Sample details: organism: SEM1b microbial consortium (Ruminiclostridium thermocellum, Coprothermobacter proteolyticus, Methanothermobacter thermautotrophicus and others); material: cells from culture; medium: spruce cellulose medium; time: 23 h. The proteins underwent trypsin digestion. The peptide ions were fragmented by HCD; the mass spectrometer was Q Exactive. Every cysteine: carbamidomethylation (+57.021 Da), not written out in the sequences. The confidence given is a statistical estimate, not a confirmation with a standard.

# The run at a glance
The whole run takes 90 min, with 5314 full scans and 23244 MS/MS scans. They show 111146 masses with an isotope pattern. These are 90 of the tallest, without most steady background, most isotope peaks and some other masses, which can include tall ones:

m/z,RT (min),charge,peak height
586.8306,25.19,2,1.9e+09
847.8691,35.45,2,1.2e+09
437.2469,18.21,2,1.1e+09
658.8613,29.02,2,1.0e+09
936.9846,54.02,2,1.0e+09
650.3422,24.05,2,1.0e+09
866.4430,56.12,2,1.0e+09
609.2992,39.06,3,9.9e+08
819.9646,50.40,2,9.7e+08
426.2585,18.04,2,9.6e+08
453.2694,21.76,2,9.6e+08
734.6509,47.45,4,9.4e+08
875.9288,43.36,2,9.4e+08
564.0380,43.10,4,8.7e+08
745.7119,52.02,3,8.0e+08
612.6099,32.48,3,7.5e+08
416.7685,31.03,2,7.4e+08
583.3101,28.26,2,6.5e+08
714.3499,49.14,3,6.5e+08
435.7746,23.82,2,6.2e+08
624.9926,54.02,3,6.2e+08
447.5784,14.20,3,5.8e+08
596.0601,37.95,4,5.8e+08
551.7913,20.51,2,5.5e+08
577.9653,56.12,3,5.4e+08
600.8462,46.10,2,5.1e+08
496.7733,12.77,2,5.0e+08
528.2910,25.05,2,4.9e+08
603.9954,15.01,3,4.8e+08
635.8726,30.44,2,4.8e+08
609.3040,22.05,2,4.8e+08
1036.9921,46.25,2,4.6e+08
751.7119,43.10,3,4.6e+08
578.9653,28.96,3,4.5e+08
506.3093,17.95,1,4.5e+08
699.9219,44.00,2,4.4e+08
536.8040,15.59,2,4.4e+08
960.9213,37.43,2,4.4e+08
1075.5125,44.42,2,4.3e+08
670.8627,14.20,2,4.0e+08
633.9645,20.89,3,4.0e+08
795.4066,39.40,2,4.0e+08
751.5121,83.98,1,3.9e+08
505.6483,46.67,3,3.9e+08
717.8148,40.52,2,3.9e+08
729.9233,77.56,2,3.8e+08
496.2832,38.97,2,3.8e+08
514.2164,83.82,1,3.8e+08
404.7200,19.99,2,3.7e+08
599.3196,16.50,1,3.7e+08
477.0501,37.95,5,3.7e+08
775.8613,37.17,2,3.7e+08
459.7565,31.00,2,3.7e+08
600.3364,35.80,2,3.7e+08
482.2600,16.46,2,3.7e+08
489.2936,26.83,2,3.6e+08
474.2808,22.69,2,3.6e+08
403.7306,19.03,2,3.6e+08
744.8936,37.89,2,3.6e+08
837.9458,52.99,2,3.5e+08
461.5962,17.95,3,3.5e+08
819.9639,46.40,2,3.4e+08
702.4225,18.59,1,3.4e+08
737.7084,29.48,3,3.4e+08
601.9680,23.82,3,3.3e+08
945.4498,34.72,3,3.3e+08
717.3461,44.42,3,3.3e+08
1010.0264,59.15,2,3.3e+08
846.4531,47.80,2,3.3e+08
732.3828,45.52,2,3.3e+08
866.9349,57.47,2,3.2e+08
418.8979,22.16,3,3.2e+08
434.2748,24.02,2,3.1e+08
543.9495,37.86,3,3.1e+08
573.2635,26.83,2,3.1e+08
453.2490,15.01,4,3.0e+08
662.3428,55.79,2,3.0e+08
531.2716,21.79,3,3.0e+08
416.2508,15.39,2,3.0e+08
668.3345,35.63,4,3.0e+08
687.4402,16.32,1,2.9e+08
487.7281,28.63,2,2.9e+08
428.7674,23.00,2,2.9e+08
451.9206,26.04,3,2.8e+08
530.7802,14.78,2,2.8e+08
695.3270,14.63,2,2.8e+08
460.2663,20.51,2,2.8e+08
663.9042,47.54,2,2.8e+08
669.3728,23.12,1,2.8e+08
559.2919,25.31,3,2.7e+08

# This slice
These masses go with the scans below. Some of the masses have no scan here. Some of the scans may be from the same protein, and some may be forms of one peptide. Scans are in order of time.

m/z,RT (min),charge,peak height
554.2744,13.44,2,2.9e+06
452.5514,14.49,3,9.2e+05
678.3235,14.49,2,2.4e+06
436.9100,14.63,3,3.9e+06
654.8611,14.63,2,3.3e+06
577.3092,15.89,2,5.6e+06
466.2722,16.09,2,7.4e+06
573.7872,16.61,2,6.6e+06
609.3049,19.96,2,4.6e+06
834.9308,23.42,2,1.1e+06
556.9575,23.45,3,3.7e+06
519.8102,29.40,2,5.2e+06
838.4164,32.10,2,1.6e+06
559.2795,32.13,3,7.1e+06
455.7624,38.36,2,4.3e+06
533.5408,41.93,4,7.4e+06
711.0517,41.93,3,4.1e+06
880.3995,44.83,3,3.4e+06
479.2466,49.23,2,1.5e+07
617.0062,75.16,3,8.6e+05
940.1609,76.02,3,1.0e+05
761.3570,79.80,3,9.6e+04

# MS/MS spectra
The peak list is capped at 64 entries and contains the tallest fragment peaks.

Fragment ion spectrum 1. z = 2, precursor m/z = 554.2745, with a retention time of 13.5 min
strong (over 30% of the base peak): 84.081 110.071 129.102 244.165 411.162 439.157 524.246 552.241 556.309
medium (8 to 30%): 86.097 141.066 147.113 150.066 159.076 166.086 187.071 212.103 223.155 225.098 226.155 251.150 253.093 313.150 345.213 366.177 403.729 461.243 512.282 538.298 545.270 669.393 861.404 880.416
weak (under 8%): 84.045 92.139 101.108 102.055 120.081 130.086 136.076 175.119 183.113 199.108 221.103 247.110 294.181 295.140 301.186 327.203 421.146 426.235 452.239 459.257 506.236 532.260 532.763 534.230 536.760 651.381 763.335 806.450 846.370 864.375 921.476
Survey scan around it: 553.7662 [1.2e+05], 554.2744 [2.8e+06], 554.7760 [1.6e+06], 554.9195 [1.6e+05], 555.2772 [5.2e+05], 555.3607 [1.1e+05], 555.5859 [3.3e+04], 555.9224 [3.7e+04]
Leading candidate: GEDHIPNTPK
Probability correct: 0.99
Alternative assignments: none
From: Glutamate--tRNA ligase (gltX, B5Y7R0, Coprothermobacter proteolyticus)
Peak assignments:
244.165  y(2)
556.309  y(5)
439.157  b(4)
129.102  y(1)-H2O
552.241  b(5)
110.071  Imm-H
411.162  a(4)
524.246  a(5)
84.081  Imm-K-NH3
147.113  y(1)
253.093  int. DH
313.150  int. PNT
226.155  y(2)-H2O
669.393  y(6)
187.071  b(2)
159.076  a(2)
251.150  int. HI
545.270  precursor-H2O(2+)
223.155  int. HI-CO
461.243  y(8)(2+)
538.298  y(5)-H2O
403.729  y(7)(2+)
212.103  int. PN
345.213  y(3)
86.097  Imm-L/I
225.098  int. DH-CO
366.177  int. DHI
130.086  y(1)-NH3
426.235  int. IPNT
327.203  y(3)-H2O
101.108  Imm-K
763.335  b(7)
84.045  Imm-E-H2O
534.230  b(5)-H2O
459.257  y(4)
421.146  b(4)-H2O
846.370  b(8)-H2O
102.055  Imm-E
806.450  y(7)
295.140  int. PNT-H2O
651.381  y(6)-H2O
452.239  y(8)-H2O(2+)
199.108  int. TP
921.476  y(8)

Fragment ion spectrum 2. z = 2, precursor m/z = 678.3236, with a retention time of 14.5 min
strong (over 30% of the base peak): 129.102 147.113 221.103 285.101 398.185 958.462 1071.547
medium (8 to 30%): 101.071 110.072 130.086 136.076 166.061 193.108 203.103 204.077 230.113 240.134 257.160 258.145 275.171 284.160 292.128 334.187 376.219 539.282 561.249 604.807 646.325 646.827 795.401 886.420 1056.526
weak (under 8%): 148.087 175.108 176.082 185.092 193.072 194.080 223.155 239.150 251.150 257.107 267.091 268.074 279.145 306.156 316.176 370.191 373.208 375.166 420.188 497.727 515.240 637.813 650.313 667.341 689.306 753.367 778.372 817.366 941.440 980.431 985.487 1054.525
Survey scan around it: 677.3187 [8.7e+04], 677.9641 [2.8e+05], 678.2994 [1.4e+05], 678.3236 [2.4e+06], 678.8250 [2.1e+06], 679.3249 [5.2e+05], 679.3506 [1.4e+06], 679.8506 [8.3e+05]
Leading candidate: M(+15.99)HIYQQYTQK
Probability correct: 0.99
Alternative assignments: none
From: Glutamate--tRNA ligase (gltX, B5Y7R0, Coprothermobacter proteolyticus)
Peak assignments:
221.103  b(2)-CH4SO
285.101  b(2)
958.462  y(7)
398.185  b(3)
129.102  y(1)-H2O
147.113  y(1)
1071.547  y(8)
136.076  Imm-Y
334.187  b(3)-CH4SO
110.072  Imm-H
376.219  y(3)
130.086  y(1)-NH3
258.145  y(2)-NH3
101.071  Imm-Q
257.160  y(2)-H2O
539.282  y(4)
646.827  precursor-CH4SO(2+) iso1
275.171  y(2)
646.325  precursor-CH4SO(2+)
230.113  int. TQ
604.807  y(9)(2+)
561.249  b(4)
292.128  int. YQ
795.401  y(6)
817.366  b(6)
667.341  y(5)
257.107  a(2)
267.091  b(2)-H2O
251.150  int. HI
980.431  b(7)
420.188  int. YQQ
689.306  b(5)
778.372  y(6)-NH3
223.155  int. HI-CO
370.191  a(3)
650.313  y(5)-NH3
753.367  b(6)-CH4SO
941.440  y(7)-NH3
1054.525  y(8)-NH3

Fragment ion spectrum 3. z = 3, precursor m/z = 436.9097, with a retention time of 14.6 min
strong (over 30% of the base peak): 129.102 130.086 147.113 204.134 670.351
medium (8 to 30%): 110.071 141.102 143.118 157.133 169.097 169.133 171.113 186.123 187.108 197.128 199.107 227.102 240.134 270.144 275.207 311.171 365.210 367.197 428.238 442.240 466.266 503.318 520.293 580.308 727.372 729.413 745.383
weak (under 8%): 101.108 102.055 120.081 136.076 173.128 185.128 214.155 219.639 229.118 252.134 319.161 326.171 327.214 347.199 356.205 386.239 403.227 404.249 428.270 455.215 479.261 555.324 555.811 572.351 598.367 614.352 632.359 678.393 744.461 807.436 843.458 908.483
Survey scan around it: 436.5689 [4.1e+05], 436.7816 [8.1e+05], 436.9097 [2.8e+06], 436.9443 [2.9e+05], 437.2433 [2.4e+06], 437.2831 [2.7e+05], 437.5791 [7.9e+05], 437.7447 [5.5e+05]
Leading candidate: TNVVLTTNVGYK
Probability correct: 0.55
Alternative assignments: none
From: dihydrofolate reductase (folA, L7VLL7, Thermoclostridium stercorarium), if the peptide is right
Peak assignments:
129.102  y(1)-H2O
147.113  y(1)
130.086  y(1)-NH3
365.210  y(10)(3+)
729.413  b(7)
580.308  y(5)
466.266  y(4)
367.197  y(3)
101.108  Imm-K
136.076  Imm-Y
843.458  b(8)
403.227  y(11)(3+)

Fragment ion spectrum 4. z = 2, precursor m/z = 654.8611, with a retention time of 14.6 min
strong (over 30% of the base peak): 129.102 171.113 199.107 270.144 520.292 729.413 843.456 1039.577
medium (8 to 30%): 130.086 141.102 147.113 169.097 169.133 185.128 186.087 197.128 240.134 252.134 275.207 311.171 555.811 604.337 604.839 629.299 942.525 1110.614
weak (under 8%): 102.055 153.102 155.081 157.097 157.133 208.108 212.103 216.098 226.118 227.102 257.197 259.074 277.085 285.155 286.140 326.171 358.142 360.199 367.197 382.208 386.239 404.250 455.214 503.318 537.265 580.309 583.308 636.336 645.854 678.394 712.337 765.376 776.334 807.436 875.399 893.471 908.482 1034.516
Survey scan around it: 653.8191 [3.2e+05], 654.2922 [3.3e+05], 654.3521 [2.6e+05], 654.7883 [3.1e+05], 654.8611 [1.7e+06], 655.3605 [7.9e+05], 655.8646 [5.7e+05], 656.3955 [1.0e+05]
Leading candidate: unidentified

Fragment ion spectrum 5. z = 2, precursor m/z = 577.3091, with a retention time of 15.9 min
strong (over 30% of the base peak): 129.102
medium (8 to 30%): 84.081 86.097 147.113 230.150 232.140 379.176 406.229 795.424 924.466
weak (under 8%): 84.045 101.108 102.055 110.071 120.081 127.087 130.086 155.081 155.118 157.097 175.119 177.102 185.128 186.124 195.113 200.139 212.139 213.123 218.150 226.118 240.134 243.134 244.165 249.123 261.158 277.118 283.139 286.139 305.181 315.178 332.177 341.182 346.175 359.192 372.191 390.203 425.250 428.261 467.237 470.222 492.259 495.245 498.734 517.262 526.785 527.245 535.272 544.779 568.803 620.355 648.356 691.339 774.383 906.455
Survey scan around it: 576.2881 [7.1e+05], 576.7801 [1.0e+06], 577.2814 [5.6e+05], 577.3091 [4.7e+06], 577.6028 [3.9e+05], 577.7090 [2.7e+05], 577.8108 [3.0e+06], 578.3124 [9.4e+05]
Leading candidate: TKEFLETSAK
Probability correct: 0.99
Alternative assignments: none
From: 6-phosphogluconate dehydrogenase, decarboxylating (gndA, F4LX84, Tepidanaerobacter acetatoxydans)
Peak assignments:
129.102  y(1)-H2O
924.466  y(8)
84.081  Imm-K-NH3
230.150  b(2)
795.424  y(7)
86.097  Imm-L/I
147.113  y(1)
406.229  y(4)
359.192  b(3)
84.045  Imm-E-H2O
305.181  y(3)
648.356  y(6)
212.139  b(2)-H2O
535.272  y(5)
526.785  y(9)(2+)
130.086  y(1)-NH3
218.150  y(2)
906.455  y(8)-H2O
341.182  b(3)-H2O
213.123  b(2)-NH3
517.262  y(5)-H2O
390.203  int. EFL
120.081  Imm-F
102.055  Imm-E
372.191  int. EFL-H2O
101.108  Imm-K
495.245  b(9)-H2O(2+)
200.139  y(2)-H2O

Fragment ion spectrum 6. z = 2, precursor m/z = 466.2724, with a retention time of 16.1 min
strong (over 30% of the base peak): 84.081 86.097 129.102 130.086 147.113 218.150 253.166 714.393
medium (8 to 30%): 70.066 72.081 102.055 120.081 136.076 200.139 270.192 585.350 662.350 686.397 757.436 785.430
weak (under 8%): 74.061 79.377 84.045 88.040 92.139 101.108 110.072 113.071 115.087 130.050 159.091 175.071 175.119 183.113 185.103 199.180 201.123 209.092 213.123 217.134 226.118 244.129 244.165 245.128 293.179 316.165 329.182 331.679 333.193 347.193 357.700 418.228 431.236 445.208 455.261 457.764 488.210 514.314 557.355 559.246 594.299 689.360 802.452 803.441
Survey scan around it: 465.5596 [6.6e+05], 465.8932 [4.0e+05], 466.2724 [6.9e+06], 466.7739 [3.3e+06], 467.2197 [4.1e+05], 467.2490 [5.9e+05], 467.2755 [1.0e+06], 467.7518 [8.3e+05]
Leading candidate: IRPFAEAK
Probability correct: 0.99
Alternative assignments: none
From: Glutamate--tRNA ligase (gltX, B5Y7R0, Coprothermobacter proteolyticus)
Peak assignments:
129.102  y(1)-H2O
84.081  Imm-K-NH3
147.113  y(1)
218.150  y(2)
714.393  b(6)
130.086  y(1)-NH3
86.097  Imm-L/I
253.166  b(2)-NH3
102.055  Imm-E
686.397  a(6)
270.192  b(2)
585.350  b(5)
785.430  b(7)
120.081  Imm-F
662.350  y(6)
70.066  Imm-P
200.139  y(2)-H2O
757.436  a(7)
101.108  Imm-K
84.045  Imm-E-H2O
557.355  a(5)
445.208  int. PFAE
329.182  y(3)-H2O
201.123  y(2)-NH3
514.314  b(4)
316.165  int. PFA
245.128  int. PF
293.179  b(5)(2+)
217.134  int. PF-CO
357.700  b(6)(2+)
331.679  y(6)(2+)
418.228  y(4)
347.193  y(3)

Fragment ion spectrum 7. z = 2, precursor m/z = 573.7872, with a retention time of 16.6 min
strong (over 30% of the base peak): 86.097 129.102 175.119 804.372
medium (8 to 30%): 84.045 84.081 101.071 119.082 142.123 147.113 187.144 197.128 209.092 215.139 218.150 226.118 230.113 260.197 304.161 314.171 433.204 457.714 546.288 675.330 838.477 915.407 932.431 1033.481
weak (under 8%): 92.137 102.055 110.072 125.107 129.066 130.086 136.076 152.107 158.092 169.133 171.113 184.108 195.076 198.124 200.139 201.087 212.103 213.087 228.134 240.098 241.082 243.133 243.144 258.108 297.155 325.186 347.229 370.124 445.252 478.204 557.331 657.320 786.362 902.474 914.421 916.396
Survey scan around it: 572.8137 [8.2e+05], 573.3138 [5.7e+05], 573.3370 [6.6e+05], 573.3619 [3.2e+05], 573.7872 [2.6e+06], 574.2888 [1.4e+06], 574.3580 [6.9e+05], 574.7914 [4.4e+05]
Leading candidate: LTQEEIEER
Probability correct: 0.99
Alternative assignments: none
From: Glutamate--tRNA ligase (gltX, B5Y7R0, Coprothermobacter proteolyticus)
Peak assignments:
86.097  Imm-L/I
804.372  y(6)
175.119  y(1)
187.144  a(2)
101.071  Imm-Q
932.431  y(7)
457.714  y(7)-H2O(2+)
304.161  y(2)
433.204  y(3)
675.330  y(5)
215.139  b(2)
546.288  y(4)
84.045  Imm-E-H2O
230.113  int. TQ
915.407  y(7)-NH3
197.128  b(2)-H2O
1033.481  y(8)
914.421  y(7)-H2O
102.055  Imm-E
240.098  int. QE-H2O
212.103  int. TQ-H2O
258.108  int. QE
158.092  y(1)-NH3
325.186  b(3)-H2O
786.362  y(6)-H2O
243.133  int. EI
657.320  y(5)-H2O

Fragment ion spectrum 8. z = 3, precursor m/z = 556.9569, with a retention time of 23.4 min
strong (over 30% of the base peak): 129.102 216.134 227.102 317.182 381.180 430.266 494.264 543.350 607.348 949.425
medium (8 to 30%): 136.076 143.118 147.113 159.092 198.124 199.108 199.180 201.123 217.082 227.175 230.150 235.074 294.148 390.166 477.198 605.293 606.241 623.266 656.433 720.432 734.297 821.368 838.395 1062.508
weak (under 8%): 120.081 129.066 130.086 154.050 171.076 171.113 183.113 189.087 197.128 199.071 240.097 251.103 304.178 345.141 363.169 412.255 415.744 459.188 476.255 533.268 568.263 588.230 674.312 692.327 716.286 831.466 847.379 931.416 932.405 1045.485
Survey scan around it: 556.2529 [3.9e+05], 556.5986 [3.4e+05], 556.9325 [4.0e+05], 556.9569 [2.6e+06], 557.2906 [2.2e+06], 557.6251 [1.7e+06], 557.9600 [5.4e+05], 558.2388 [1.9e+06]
Leading candidate: SKPEYSEQILISM(+15.99)K
Probability correct: 0.99
Alternative assignments: none
From: Glutamate--tRNA ligase (gltX, B5Y7R0, Coprothermobacter proteolyticus)
Peak assignments:
129.102  y(1)-H2O
381.180  y(3)
494.264  y(4)
607.348  y(5)
543.350  y(5)-CH4SO
317.182  y(3)-CH4SO
430.266  y(4)-CH4SO
227.102  int. PE
216.134  b(2)
949.425  b(8)
390.166  int. PEY
136.076  Imm-Y
199.180  int. IL-CO
734.297  int. PEYSEQ
294.148  y(2)
720.432  y(6)
147.113  y(1)
821.368  b(7)
227.175  int. IL
199.108  b(2)-NH3
656.433  y(6)-CH4SO
201.123  int. IS
606.241  int. PEYSE
230.150  y(2)-CH4SO
1062.508  b(9)
235.074  int. SM(+15.99)
198.124  b(2)-H2O
477.198  int. PEYS
217.082  int. SE
605.293  b(5)
932.405  b(8)-NH3
931.416  b(8)-H2O
199.071  int. SE-H2O
415.744  y(7)-H2O(2+)
130.086  y(1)-NH3
692.327  b(6)
345.141  int. SEQ
674.312  b(6)-H2O
183.113  int. IS-H2O
831.466  y(7)-NH3
304.178  y(5)(2+)
251.103  int. YS
1045.485  b(9)-NH3
476.255  y(4)-H2O
363.169  y(3)-H2O
189.087  int. SE-CO

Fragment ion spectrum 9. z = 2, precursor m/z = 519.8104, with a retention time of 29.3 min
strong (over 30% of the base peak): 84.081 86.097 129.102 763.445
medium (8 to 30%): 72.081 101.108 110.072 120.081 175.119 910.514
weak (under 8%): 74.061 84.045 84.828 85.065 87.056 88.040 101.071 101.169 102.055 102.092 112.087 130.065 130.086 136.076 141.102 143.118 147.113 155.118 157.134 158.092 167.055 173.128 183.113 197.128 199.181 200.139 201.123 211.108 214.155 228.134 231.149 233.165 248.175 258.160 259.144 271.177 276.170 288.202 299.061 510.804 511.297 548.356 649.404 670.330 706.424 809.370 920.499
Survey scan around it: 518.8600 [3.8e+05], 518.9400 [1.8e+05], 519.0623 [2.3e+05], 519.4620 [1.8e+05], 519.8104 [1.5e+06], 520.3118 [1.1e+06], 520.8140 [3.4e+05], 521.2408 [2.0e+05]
Leading candidate: KFGGTFLLR
Probability correct: 0.99
Alternative assignments: none
From: Glutamate--tRNA ligase (gltX, B5Y7R0, Coprothermobacter proteolyticus)
Peak assignments:
84.081  Imm-K-NH3
86.097  Imm-L/I
763.445  y(7)
910.514  y(8)
120.081  Imm-F
175.119  y(1)
101.108  a(1)
276.170  b(2)
706.424  y(6)
511.297  precursor-NH3(2+)
258.160  b(2)-H2O
158.092  y(1)-NH3
548.356  y(4)
271.177  y(2)-NH3
259.144  b(2)-NH3
74.061  Imm-T
288.202  y(2)
112.087  Imm-R-NH3
510.804  precursor-H2O(2+)
649.404  y(5)
248.175  a(2)

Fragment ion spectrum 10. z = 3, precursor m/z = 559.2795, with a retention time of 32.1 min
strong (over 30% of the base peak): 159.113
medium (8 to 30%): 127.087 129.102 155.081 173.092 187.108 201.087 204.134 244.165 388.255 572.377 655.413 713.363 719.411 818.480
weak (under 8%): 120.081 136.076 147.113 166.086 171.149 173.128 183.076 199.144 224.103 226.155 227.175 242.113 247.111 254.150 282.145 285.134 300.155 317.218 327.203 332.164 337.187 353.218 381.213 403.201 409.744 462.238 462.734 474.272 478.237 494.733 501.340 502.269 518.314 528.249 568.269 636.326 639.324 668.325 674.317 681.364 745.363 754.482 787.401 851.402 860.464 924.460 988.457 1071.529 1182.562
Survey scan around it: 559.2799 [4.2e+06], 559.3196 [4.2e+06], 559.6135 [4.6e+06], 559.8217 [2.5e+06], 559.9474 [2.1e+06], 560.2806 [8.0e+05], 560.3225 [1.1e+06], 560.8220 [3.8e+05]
Leading candidate: SVGPSLFHLM(+15.99)EAM(+15.99)PK
Probability correct: 0.99
Alternative assignments: none
From: Glutamate--tRNA ligase (gltX, B5Y7R0, Coprothermobacter proteolyticus)
Peak assignments:
159.113  a(2)
244.165  y(2)
187.108  b(2)
713.363  y(13)-CH4SO(2+)
129.102  y(1)-H2O
745.363  y(13)(2+)
242.113  int. GPS
924.460  y(8)-CH4SO
226.155  y(2)-H2O
147.113  y(1)
787.401  y(7)-CH4SO
674.317  y(6)-CH4SO
327.203  y(3)-CH4SO
224.103  int. GPS-H2O
494.733  y(8)(2+)
254.150  int. VGP
636.326  y(11)-CH4SO(2+)
668.325  y(11)(2+)
851.402  y(7)
568.269  y(9)(2+)
988.457  y(8)
462.238  y(4)
120.081  Imm-F
1071.529  y(9)-CH4SO
462.734  y(8)-CH4SO(2+)
478.237  y(12)(3+)

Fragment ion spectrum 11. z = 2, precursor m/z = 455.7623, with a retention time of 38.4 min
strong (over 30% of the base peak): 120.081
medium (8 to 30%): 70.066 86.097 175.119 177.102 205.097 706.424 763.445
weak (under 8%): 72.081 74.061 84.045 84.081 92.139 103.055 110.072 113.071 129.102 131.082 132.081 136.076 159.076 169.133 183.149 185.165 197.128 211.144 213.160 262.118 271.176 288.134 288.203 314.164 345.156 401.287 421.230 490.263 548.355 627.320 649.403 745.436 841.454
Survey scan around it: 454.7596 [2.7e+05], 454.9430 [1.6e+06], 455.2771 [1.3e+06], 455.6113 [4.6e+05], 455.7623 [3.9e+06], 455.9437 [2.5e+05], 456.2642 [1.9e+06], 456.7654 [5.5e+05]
Relative to scan 9, this peptide measures about 128.10 Da lighter. Shared peaks include that scan's y(1), y(2), y(4), y(5), y(6) and y(7).
Leading candidate: FGGTFLLR
Probability correct: 0.99
Alternative assignments: none
From: Glutamate--tRNA ligase (gltX, B5Y7R0, Coprothermobacter proteolyticus)
Peak assignments:
120.081  Imm-F
86.097  Imm-L/I
763.445  y(7)
175.119  y(1)
205.097  b(2)
706.424  y(6)
177.102  a(2)
548.355  y(4)
401.287  y(3)
745.436  y(7)-H2O
288.203  y(2)
262.118  b(3)
649.403  y(5)
159.076  int. GT
74.061  Imm-T
271.176  y(2)-NH3
131.082  int. GT-CO
345.156  b(4)-H2O

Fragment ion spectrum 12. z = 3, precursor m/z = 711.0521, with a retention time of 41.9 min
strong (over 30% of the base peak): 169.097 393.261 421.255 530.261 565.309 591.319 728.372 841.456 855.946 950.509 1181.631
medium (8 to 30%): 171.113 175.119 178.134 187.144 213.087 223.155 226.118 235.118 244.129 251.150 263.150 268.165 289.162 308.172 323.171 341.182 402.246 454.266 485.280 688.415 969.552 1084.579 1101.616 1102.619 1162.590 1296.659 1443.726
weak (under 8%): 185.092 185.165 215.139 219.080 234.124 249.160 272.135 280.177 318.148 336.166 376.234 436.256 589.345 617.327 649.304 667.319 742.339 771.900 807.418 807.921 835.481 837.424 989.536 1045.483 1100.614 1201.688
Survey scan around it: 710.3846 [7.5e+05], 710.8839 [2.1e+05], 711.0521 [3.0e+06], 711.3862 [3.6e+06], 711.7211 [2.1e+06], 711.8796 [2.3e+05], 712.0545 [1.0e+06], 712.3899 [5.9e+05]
Leading candidate: IGLHPAVFDPDKLYYINR
Probability correct: 0.99
Alternative assignments: none
From: Glutamate--tRNA ligase (gltX, B5Y7R0, Coprothermobacter proteolyticus)
Peak assignments:
728.372  y(5)
841.456  y(6)
393.261  a(4)
950.509  b(9)
421.255  b(4)
1181.631  y(9)
565.309  y(4)
855.946  y(14)(2+)
591.319  y(9)(2+)
169.097  int. PA
530.261  int. PAVFD
268.165  int. PAV
341.182  int. PDK
969.552  y(7)
175.119  y(1)
213.087  int. DP
454.266  int. PDKL
402.246  y(3)
1162.590  b(11)
688.415  b(7)
485.280  y(7)(2+)
1084.579  y(8)
308.172  int. GLH
235.118  int. HP
244.129  int. DK
1296.659  y(10)
1443.726  y(11)
223.155  int. LH-CO
171.113  b(2)
289.162  y(2)
251.150  int. LH
589.345  b(6)
272.135  y(2)-NH3
807.921  y(13)(2+) iso1
185.092  int. DP-CO
617.327  int. PDKLY
835.481  b(8)
807.418  y(13)(2+)
771.900  y(12)(2+)

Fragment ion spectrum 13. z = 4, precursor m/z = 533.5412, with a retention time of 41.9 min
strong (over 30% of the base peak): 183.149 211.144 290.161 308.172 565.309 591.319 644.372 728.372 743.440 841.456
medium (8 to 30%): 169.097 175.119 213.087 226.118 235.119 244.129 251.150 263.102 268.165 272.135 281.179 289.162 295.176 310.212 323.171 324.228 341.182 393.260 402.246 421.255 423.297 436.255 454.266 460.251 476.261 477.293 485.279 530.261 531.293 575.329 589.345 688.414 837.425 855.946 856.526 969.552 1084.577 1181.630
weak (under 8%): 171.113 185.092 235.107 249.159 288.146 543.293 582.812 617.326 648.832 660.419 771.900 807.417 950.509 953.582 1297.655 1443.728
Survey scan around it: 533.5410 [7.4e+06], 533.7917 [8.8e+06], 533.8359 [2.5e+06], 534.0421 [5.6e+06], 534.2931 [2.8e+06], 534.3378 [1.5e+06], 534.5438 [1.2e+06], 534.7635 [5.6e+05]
Same neutral mass as scan 12, at another charge and at about the same time. Shared peaks include that scan's y(7)(2+), y(8), y(9), y(9)(2+), y(11), y(12)(2+), y(13)(2+) and y(14)(2+).
Leading candidate: IGLHPAVFDPDKLYYINR
Probability correct: 0.95
Alternative assignments: none
From: Glutamate--tRNA ligase (gltX, B5Y7R0, Coprothermobacter proteolyticus)
Peak assignments:
728.372  y(5)
841.456  y(6)
308.172  int. GLH
565.309  y(4)
591.319  y(9)(2+)
169.097  int. PA
1181.630  y(9)
175.119  y(1)
341.182  int. PDK
530.261  int. PAVFD
421.255  b(4)
855.946  y(14)(2+)
402.246  y(3)
268.165  int. PAV
213.087  int. DP
688.414  b(7)
589.345  b(6)
454.266  int. PDKL
969.552  y(7)
393.260  a(4)
289.162  y(2)
1084.577  y(8)
272.135  y(2)-NH3
485.279  y(7)(2+)
263.102  int. FD
235.119  int. HP
251.150  int. LH
244.129  int. DK
295.176  b(6)(2+)
171.113  b(2)
235.107  int. FD-CO
185.092  int. DP-CO
617.326  int. PDKLY
950.509  b(9)
660.419  a(7)
1443.728  y(11)
807.417  y(13)(2+)
648.832  y(10)(2+)
771.900  y(12)(2+)

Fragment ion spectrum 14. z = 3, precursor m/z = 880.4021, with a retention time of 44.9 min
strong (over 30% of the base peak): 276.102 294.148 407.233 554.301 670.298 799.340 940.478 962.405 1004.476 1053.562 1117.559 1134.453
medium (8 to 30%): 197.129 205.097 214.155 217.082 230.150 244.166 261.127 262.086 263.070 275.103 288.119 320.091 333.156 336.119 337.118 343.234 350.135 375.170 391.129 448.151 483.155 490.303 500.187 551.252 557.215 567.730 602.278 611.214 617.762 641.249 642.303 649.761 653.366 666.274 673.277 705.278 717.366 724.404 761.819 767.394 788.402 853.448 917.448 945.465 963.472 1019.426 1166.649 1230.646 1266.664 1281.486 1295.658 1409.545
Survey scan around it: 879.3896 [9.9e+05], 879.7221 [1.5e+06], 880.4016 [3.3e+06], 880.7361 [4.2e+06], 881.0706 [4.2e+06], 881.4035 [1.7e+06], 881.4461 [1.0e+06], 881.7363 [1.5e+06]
Leading candidate: MTHN(+0.98)GIEYSDMQLISEAYFLM(+15.99)K with an M+1 precursor
Probability correct: 0.85
Alternative assignments: MTHNGIEYSDMQ(+0.98)LISEAYFLM(+15.99)K with an M+1 precursor (confidence 0.05)
From: 6-phosphogluconate dehydrogenase, decarboxylating (gndA, F4LX84, Tepidanaerobacter acetatoxydans)
Peak assignments (best match):
1004.476  y(8)
1117.559  y(9)
294.148  y(2)
940.478  y(8)-CH4SO
407.233  y(3)
1053.562  y(9)-CH4SO
554.301  y(4)
788.402  y(6)
717.366  y(5)
288.119  int. SEA
490.303  y(4)-CH4SO
230.150  y(2)-CH4SO
343.234  y(3)-CH4SO
917.448  y(7)
1230.646  y(10)
724.404  y(6)-CH4SO
653.366  y(5)-CH4SO
853.448  y(7)-CH4SO
1166.649  y(10)-CH4SO

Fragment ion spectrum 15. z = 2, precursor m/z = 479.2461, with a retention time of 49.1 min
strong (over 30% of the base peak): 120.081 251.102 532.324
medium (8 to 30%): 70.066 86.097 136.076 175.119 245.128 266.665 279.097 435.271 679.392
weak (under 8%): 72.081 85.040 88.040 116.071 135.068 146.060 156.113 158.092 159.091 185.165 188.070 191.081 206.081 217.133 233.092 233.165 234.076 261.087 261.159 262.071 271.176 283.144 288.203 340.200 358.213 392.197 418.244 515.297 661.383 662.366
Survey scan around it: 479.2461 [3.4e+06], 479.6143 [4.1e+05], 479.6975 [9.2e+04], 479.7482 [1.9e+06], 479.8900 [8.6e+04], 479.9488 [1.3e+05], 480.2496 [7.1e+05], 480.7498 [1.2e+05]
Leading candidate: DYFPFIR
Probability correct: 0.99
Alternative assignments: none
From: Glutamate--tRNA ligase (gltX, B5Y7R0, Coprothermobacter proteolyticus)
Peak assignments:
251.102  a(2)
120.081  Imm-F
532.324  y(4)
679.392  y(5)
279.097  b(2)
266.665  y(4)(2+)
175.119  y(1)
136.076  Imm-Y
70.066  Imm-P
86.097  Imm-L/I
245.128  int. FP
435.271  y(3)
217.133  int. FP-CO
515.297  y(4)-NH3
271.176  y(2)-NH3
288.203  y(2)
88.040  a(1)
340.200  y(5)(2+)
662.366  y(5)-NH3
261.087  b(2)-H2O
158.092  y(1)-NH3
418.244  y(3)-NH3
358.213  int. PFI
233.165  int. FI-CO
392.197  int. FPF
261.159  int. FI

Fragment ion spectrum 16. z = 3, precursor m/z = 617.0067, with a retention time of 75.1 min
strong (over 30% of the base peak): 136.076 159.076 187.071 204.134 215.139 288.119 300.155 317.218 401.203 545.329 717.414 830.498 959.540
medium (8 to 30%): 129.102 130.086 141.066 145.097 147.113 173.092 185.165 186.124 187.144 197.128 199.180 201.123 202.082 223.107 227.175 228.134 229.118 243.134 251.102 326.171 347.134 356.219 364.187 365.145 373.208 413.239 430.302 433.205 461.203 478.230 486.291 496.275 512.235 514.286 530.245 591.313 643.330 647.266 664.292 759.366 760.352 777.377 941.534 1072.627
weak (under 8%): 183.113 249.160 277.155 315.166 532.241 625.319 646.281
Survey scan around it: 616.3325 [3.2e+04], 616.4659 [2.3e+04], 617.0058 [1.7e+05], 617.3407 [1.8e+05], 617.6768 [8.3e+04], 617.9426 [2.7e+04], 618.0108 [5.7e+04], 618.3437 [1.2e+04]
Leading candidate: GELNSYLIEITADILGK
Probability correct: 0.99
Alternative assignments: none
From: 6-phosphogluconate dehydrogenase, decarboxylating (gndA, F4LX84, Tepidanaerobacter acetatoxydans)
Peak assignments:
717.414  y(7)
317.218  y(3)
204.134  y(2)
187.071  b(2)
830.498  y(8)
959.540  y(9)
288.119  int. TAD
215.139  int. IT
159.076  a(2)
136.076  Imm-Y
545.329  y(5)
401.203  int. ITAD
300.155  b(3)
430.302  y(4)
243.134  int. EL
129.102  y(1)-H2O
365.145  int. NSY
228.134  int. LN
147.113  y(1)
760.352  b(7)-NH3
777.377  b(7)
197.128  int. IT-H2O
199.180  int. LI-CO
1072.627  y(10)
201.123  int. DI-CO
364.187  int. SYL
478.230  int. LNSY
251.102  int. SY
227.175  int. LI
941.534  y(9)-H2O
223.107  int. SY-CO
664.292  b(6)
186.124  y(2)-H2O
173.092  int. TA
145.097  int. TA-CO
759.366  b(7)-H2O
647.266  b(6)-NH3
229.118  int. DI
356.219  int. LIE
130.086  y(1)-NH3
413.239  int. ADIL
202.082  int. NS
347.134  int. NSY-H2O
187.144  int. IT-CO
315.166  int. LNS
249.160  int. YL-CO
646.281  b(6)-H2O
277.155  int. YL

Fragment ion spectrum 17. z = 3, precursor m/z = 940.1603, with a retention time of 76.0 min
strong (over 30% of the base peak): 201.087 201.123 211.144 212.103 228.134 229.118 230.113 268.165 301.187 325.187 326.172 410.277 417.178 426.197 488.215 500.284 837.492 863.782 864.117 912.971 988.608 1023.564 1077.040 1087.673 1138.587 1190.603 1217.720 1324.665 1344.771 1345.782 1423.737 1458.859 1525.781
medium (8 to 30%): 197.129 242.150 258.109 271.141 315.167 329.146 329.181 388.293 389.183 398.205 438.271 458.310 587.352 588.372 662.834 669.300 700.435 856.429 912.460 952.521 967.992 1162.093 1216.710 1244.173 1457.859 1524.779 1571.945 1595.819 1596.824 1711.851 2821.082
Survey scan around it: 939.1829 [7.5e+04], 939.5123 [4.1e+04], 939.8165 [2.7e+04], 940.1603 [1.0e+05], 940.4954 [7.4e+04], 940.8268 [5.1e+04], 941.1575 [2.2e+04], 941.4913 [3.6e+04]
Leading candidate: DLPLGGLAEQ(+0.98)LDATVWDADHIEAVLR
Probability correct: 0.80
Alternative assignments: DLPLGGLAEQLDATVWDADHIEAVLR with an M+1 precursor (confidence 0.10)
Deamidation and a 13C precursor both add about 1 Da.
From: Glutamate--tRNA ligase (gltX, B5Y7R0, Coprothermobacter proteolyticus)
Peak assignments (best match):
1324.665  y(11)
201.123  a(2)
1138.587  y(10)
1190.603  y(22)(2+)
325.187  int. PLGG
229.118  b(2)
326.172  b(3)
1023.564  y(9)
1423.737  y(12)
1077.040  y(19)(2+)
268.165  int. PLG
837.492  y(7)
228.134  int. LGG
1525.781  y(13) iso1
700.435  y(6)
1524.779  y(13)
912.460  y(16)(2+)
438.271  int. PLGGL
1596.824  y(14) iso1
587.352  y(5)
952.521  y(8)
242.150  int. GLA
458.310  y(4)
1595.819  y(14)
967.992  y(17)-H2O(2+)
662.834  y(11)(2+)
1162.093  y(21)(2+)

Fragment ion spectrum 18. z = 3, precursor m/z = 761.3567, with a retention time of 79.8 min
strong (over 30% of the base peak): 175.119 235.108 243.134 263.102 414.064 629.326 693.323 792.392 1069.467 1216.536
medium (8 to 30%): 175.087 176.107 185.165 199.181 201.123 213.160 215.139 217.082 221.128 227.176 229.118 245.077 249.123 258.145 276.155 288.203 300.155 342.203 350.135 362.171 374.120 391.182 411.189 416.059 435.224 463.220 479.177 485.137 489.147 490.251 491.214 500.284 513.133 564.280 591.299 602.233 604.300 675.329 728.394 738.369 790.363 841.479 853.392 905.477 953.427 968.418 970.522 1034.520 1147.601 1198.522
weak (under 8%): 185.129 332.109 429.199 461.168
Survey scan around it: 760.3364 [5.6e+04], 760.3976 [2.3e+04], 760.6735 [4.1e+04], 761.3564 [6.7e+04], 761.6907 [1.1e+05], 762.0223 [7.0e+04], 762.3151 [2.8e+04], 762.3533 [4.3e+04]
Leading candidate: DFVELADYIFTDDFTVDEK
Probability correct: 0.99
Alternative assignments: none
From: Glutamate--tRNA ligase (gltX, B5Y7R0, Coprothermobacter proteolyticus)
Peak assignments:
235.108  a(2)
263.102  b(2)
1216.536  y(10)
1069.467  y(9)
968.418  y(8)
591.299  y(5)
391.182  y(3)
362.171  b(3)
738.369  y(6)
491.214  b(4)
276.155  y(2)
853.392  y(7)
258.145  y(2)-H2O
350.135  int. ADY
490.251  y(4)
604.300  b(5)
463.220  a(4)
479.177  int. FTDD
1198.522  y(10)-H2O
790.363  b(7)
300.155  int. LAD
342.203  int. VEL
675.329  b(6)
953.427  b(8)
429.199  int. ELAD
332.109  int. TDD

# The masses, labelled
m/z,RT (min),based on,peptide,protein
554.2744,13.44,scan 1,GEDHIPNTPK,gltX
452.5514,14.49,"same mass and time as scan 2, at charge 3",M(+15.99)HIYQQYTQK,gltX
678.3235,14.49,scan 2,M(+15.99)HIYQQYTQK,gltX
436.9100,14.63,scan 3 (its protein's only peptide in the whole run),TNVVLTTNVGYK (uncertain),"folA, if the peptide is right (rests on one peptide)"
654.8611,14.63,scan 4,not assigned,-
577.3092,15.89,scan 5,TKEFLETSAK,gndA
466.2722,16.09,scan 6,IRPFAEAK,gltX
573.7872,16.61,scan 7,LTQEEIEER,gltX
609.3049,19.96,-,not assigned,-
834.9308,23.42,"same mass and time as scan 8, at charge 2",SKPEYSEQILISM(+15.99)K,gltX
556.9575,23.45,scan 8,SKPEYSEQILISM(+15.99)K,gltX
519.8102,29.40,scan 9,KFGGTFLLR,gltX
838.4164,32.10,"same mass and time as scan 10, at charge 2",SVGPSLFHLM(+15.99)EAM(+15.99)PK,gltX
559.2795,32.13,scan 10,SVGPSLFHLM(+15.99)EAM(+15.99)PK,gltX
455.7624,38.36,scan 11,FGGTFLLR,gltX
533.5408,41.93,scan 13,IGLHPAVFDPDKLYYINR,gltX
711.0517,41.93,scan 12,IGLHPAVFDPDKLYYINR,gltX
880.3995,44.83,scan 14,MTHN(+0.98)GIEYSDMQLISEAYFLM(+15.99)K with an M+1 precursor,gndA
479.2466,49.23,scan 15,DYFPFIR,gltX
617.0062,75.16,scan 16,GELNSYLIEITADILGK,gndA
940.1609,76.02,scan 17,DLPLGGLAEQ(+0.98)LDATVWDADHIEAVLR (uncertain),gltX
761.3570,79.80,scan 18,DFVELADYIFTDDFTVDEK,gltX

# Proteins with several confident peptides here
- Scans 1, 2, 6, 7, 8, 9, 10, 11, 12, 13, 15, 17 and 18: 12 peptides of Glutamate--tRNA ligase (gltX, B5Y7R0, Coprothermobacter proteolyticus). These scans cover residues 38-46, 55-68, 85-94, 134-142, 212-221, 304-321, 336-343, 367-385, 393-418, 430-436 and 443-457 of its 467 residues.
- Scans 5, 14 and 16: 3 peptides of 6-phosphogluconate dehydrogenase, decarboxylating (gndA, F4LX84, Tepidanaerobacter acetatoxydans). These scans cover residues 39-48, 186-207 and 227-243 of its 470 residues.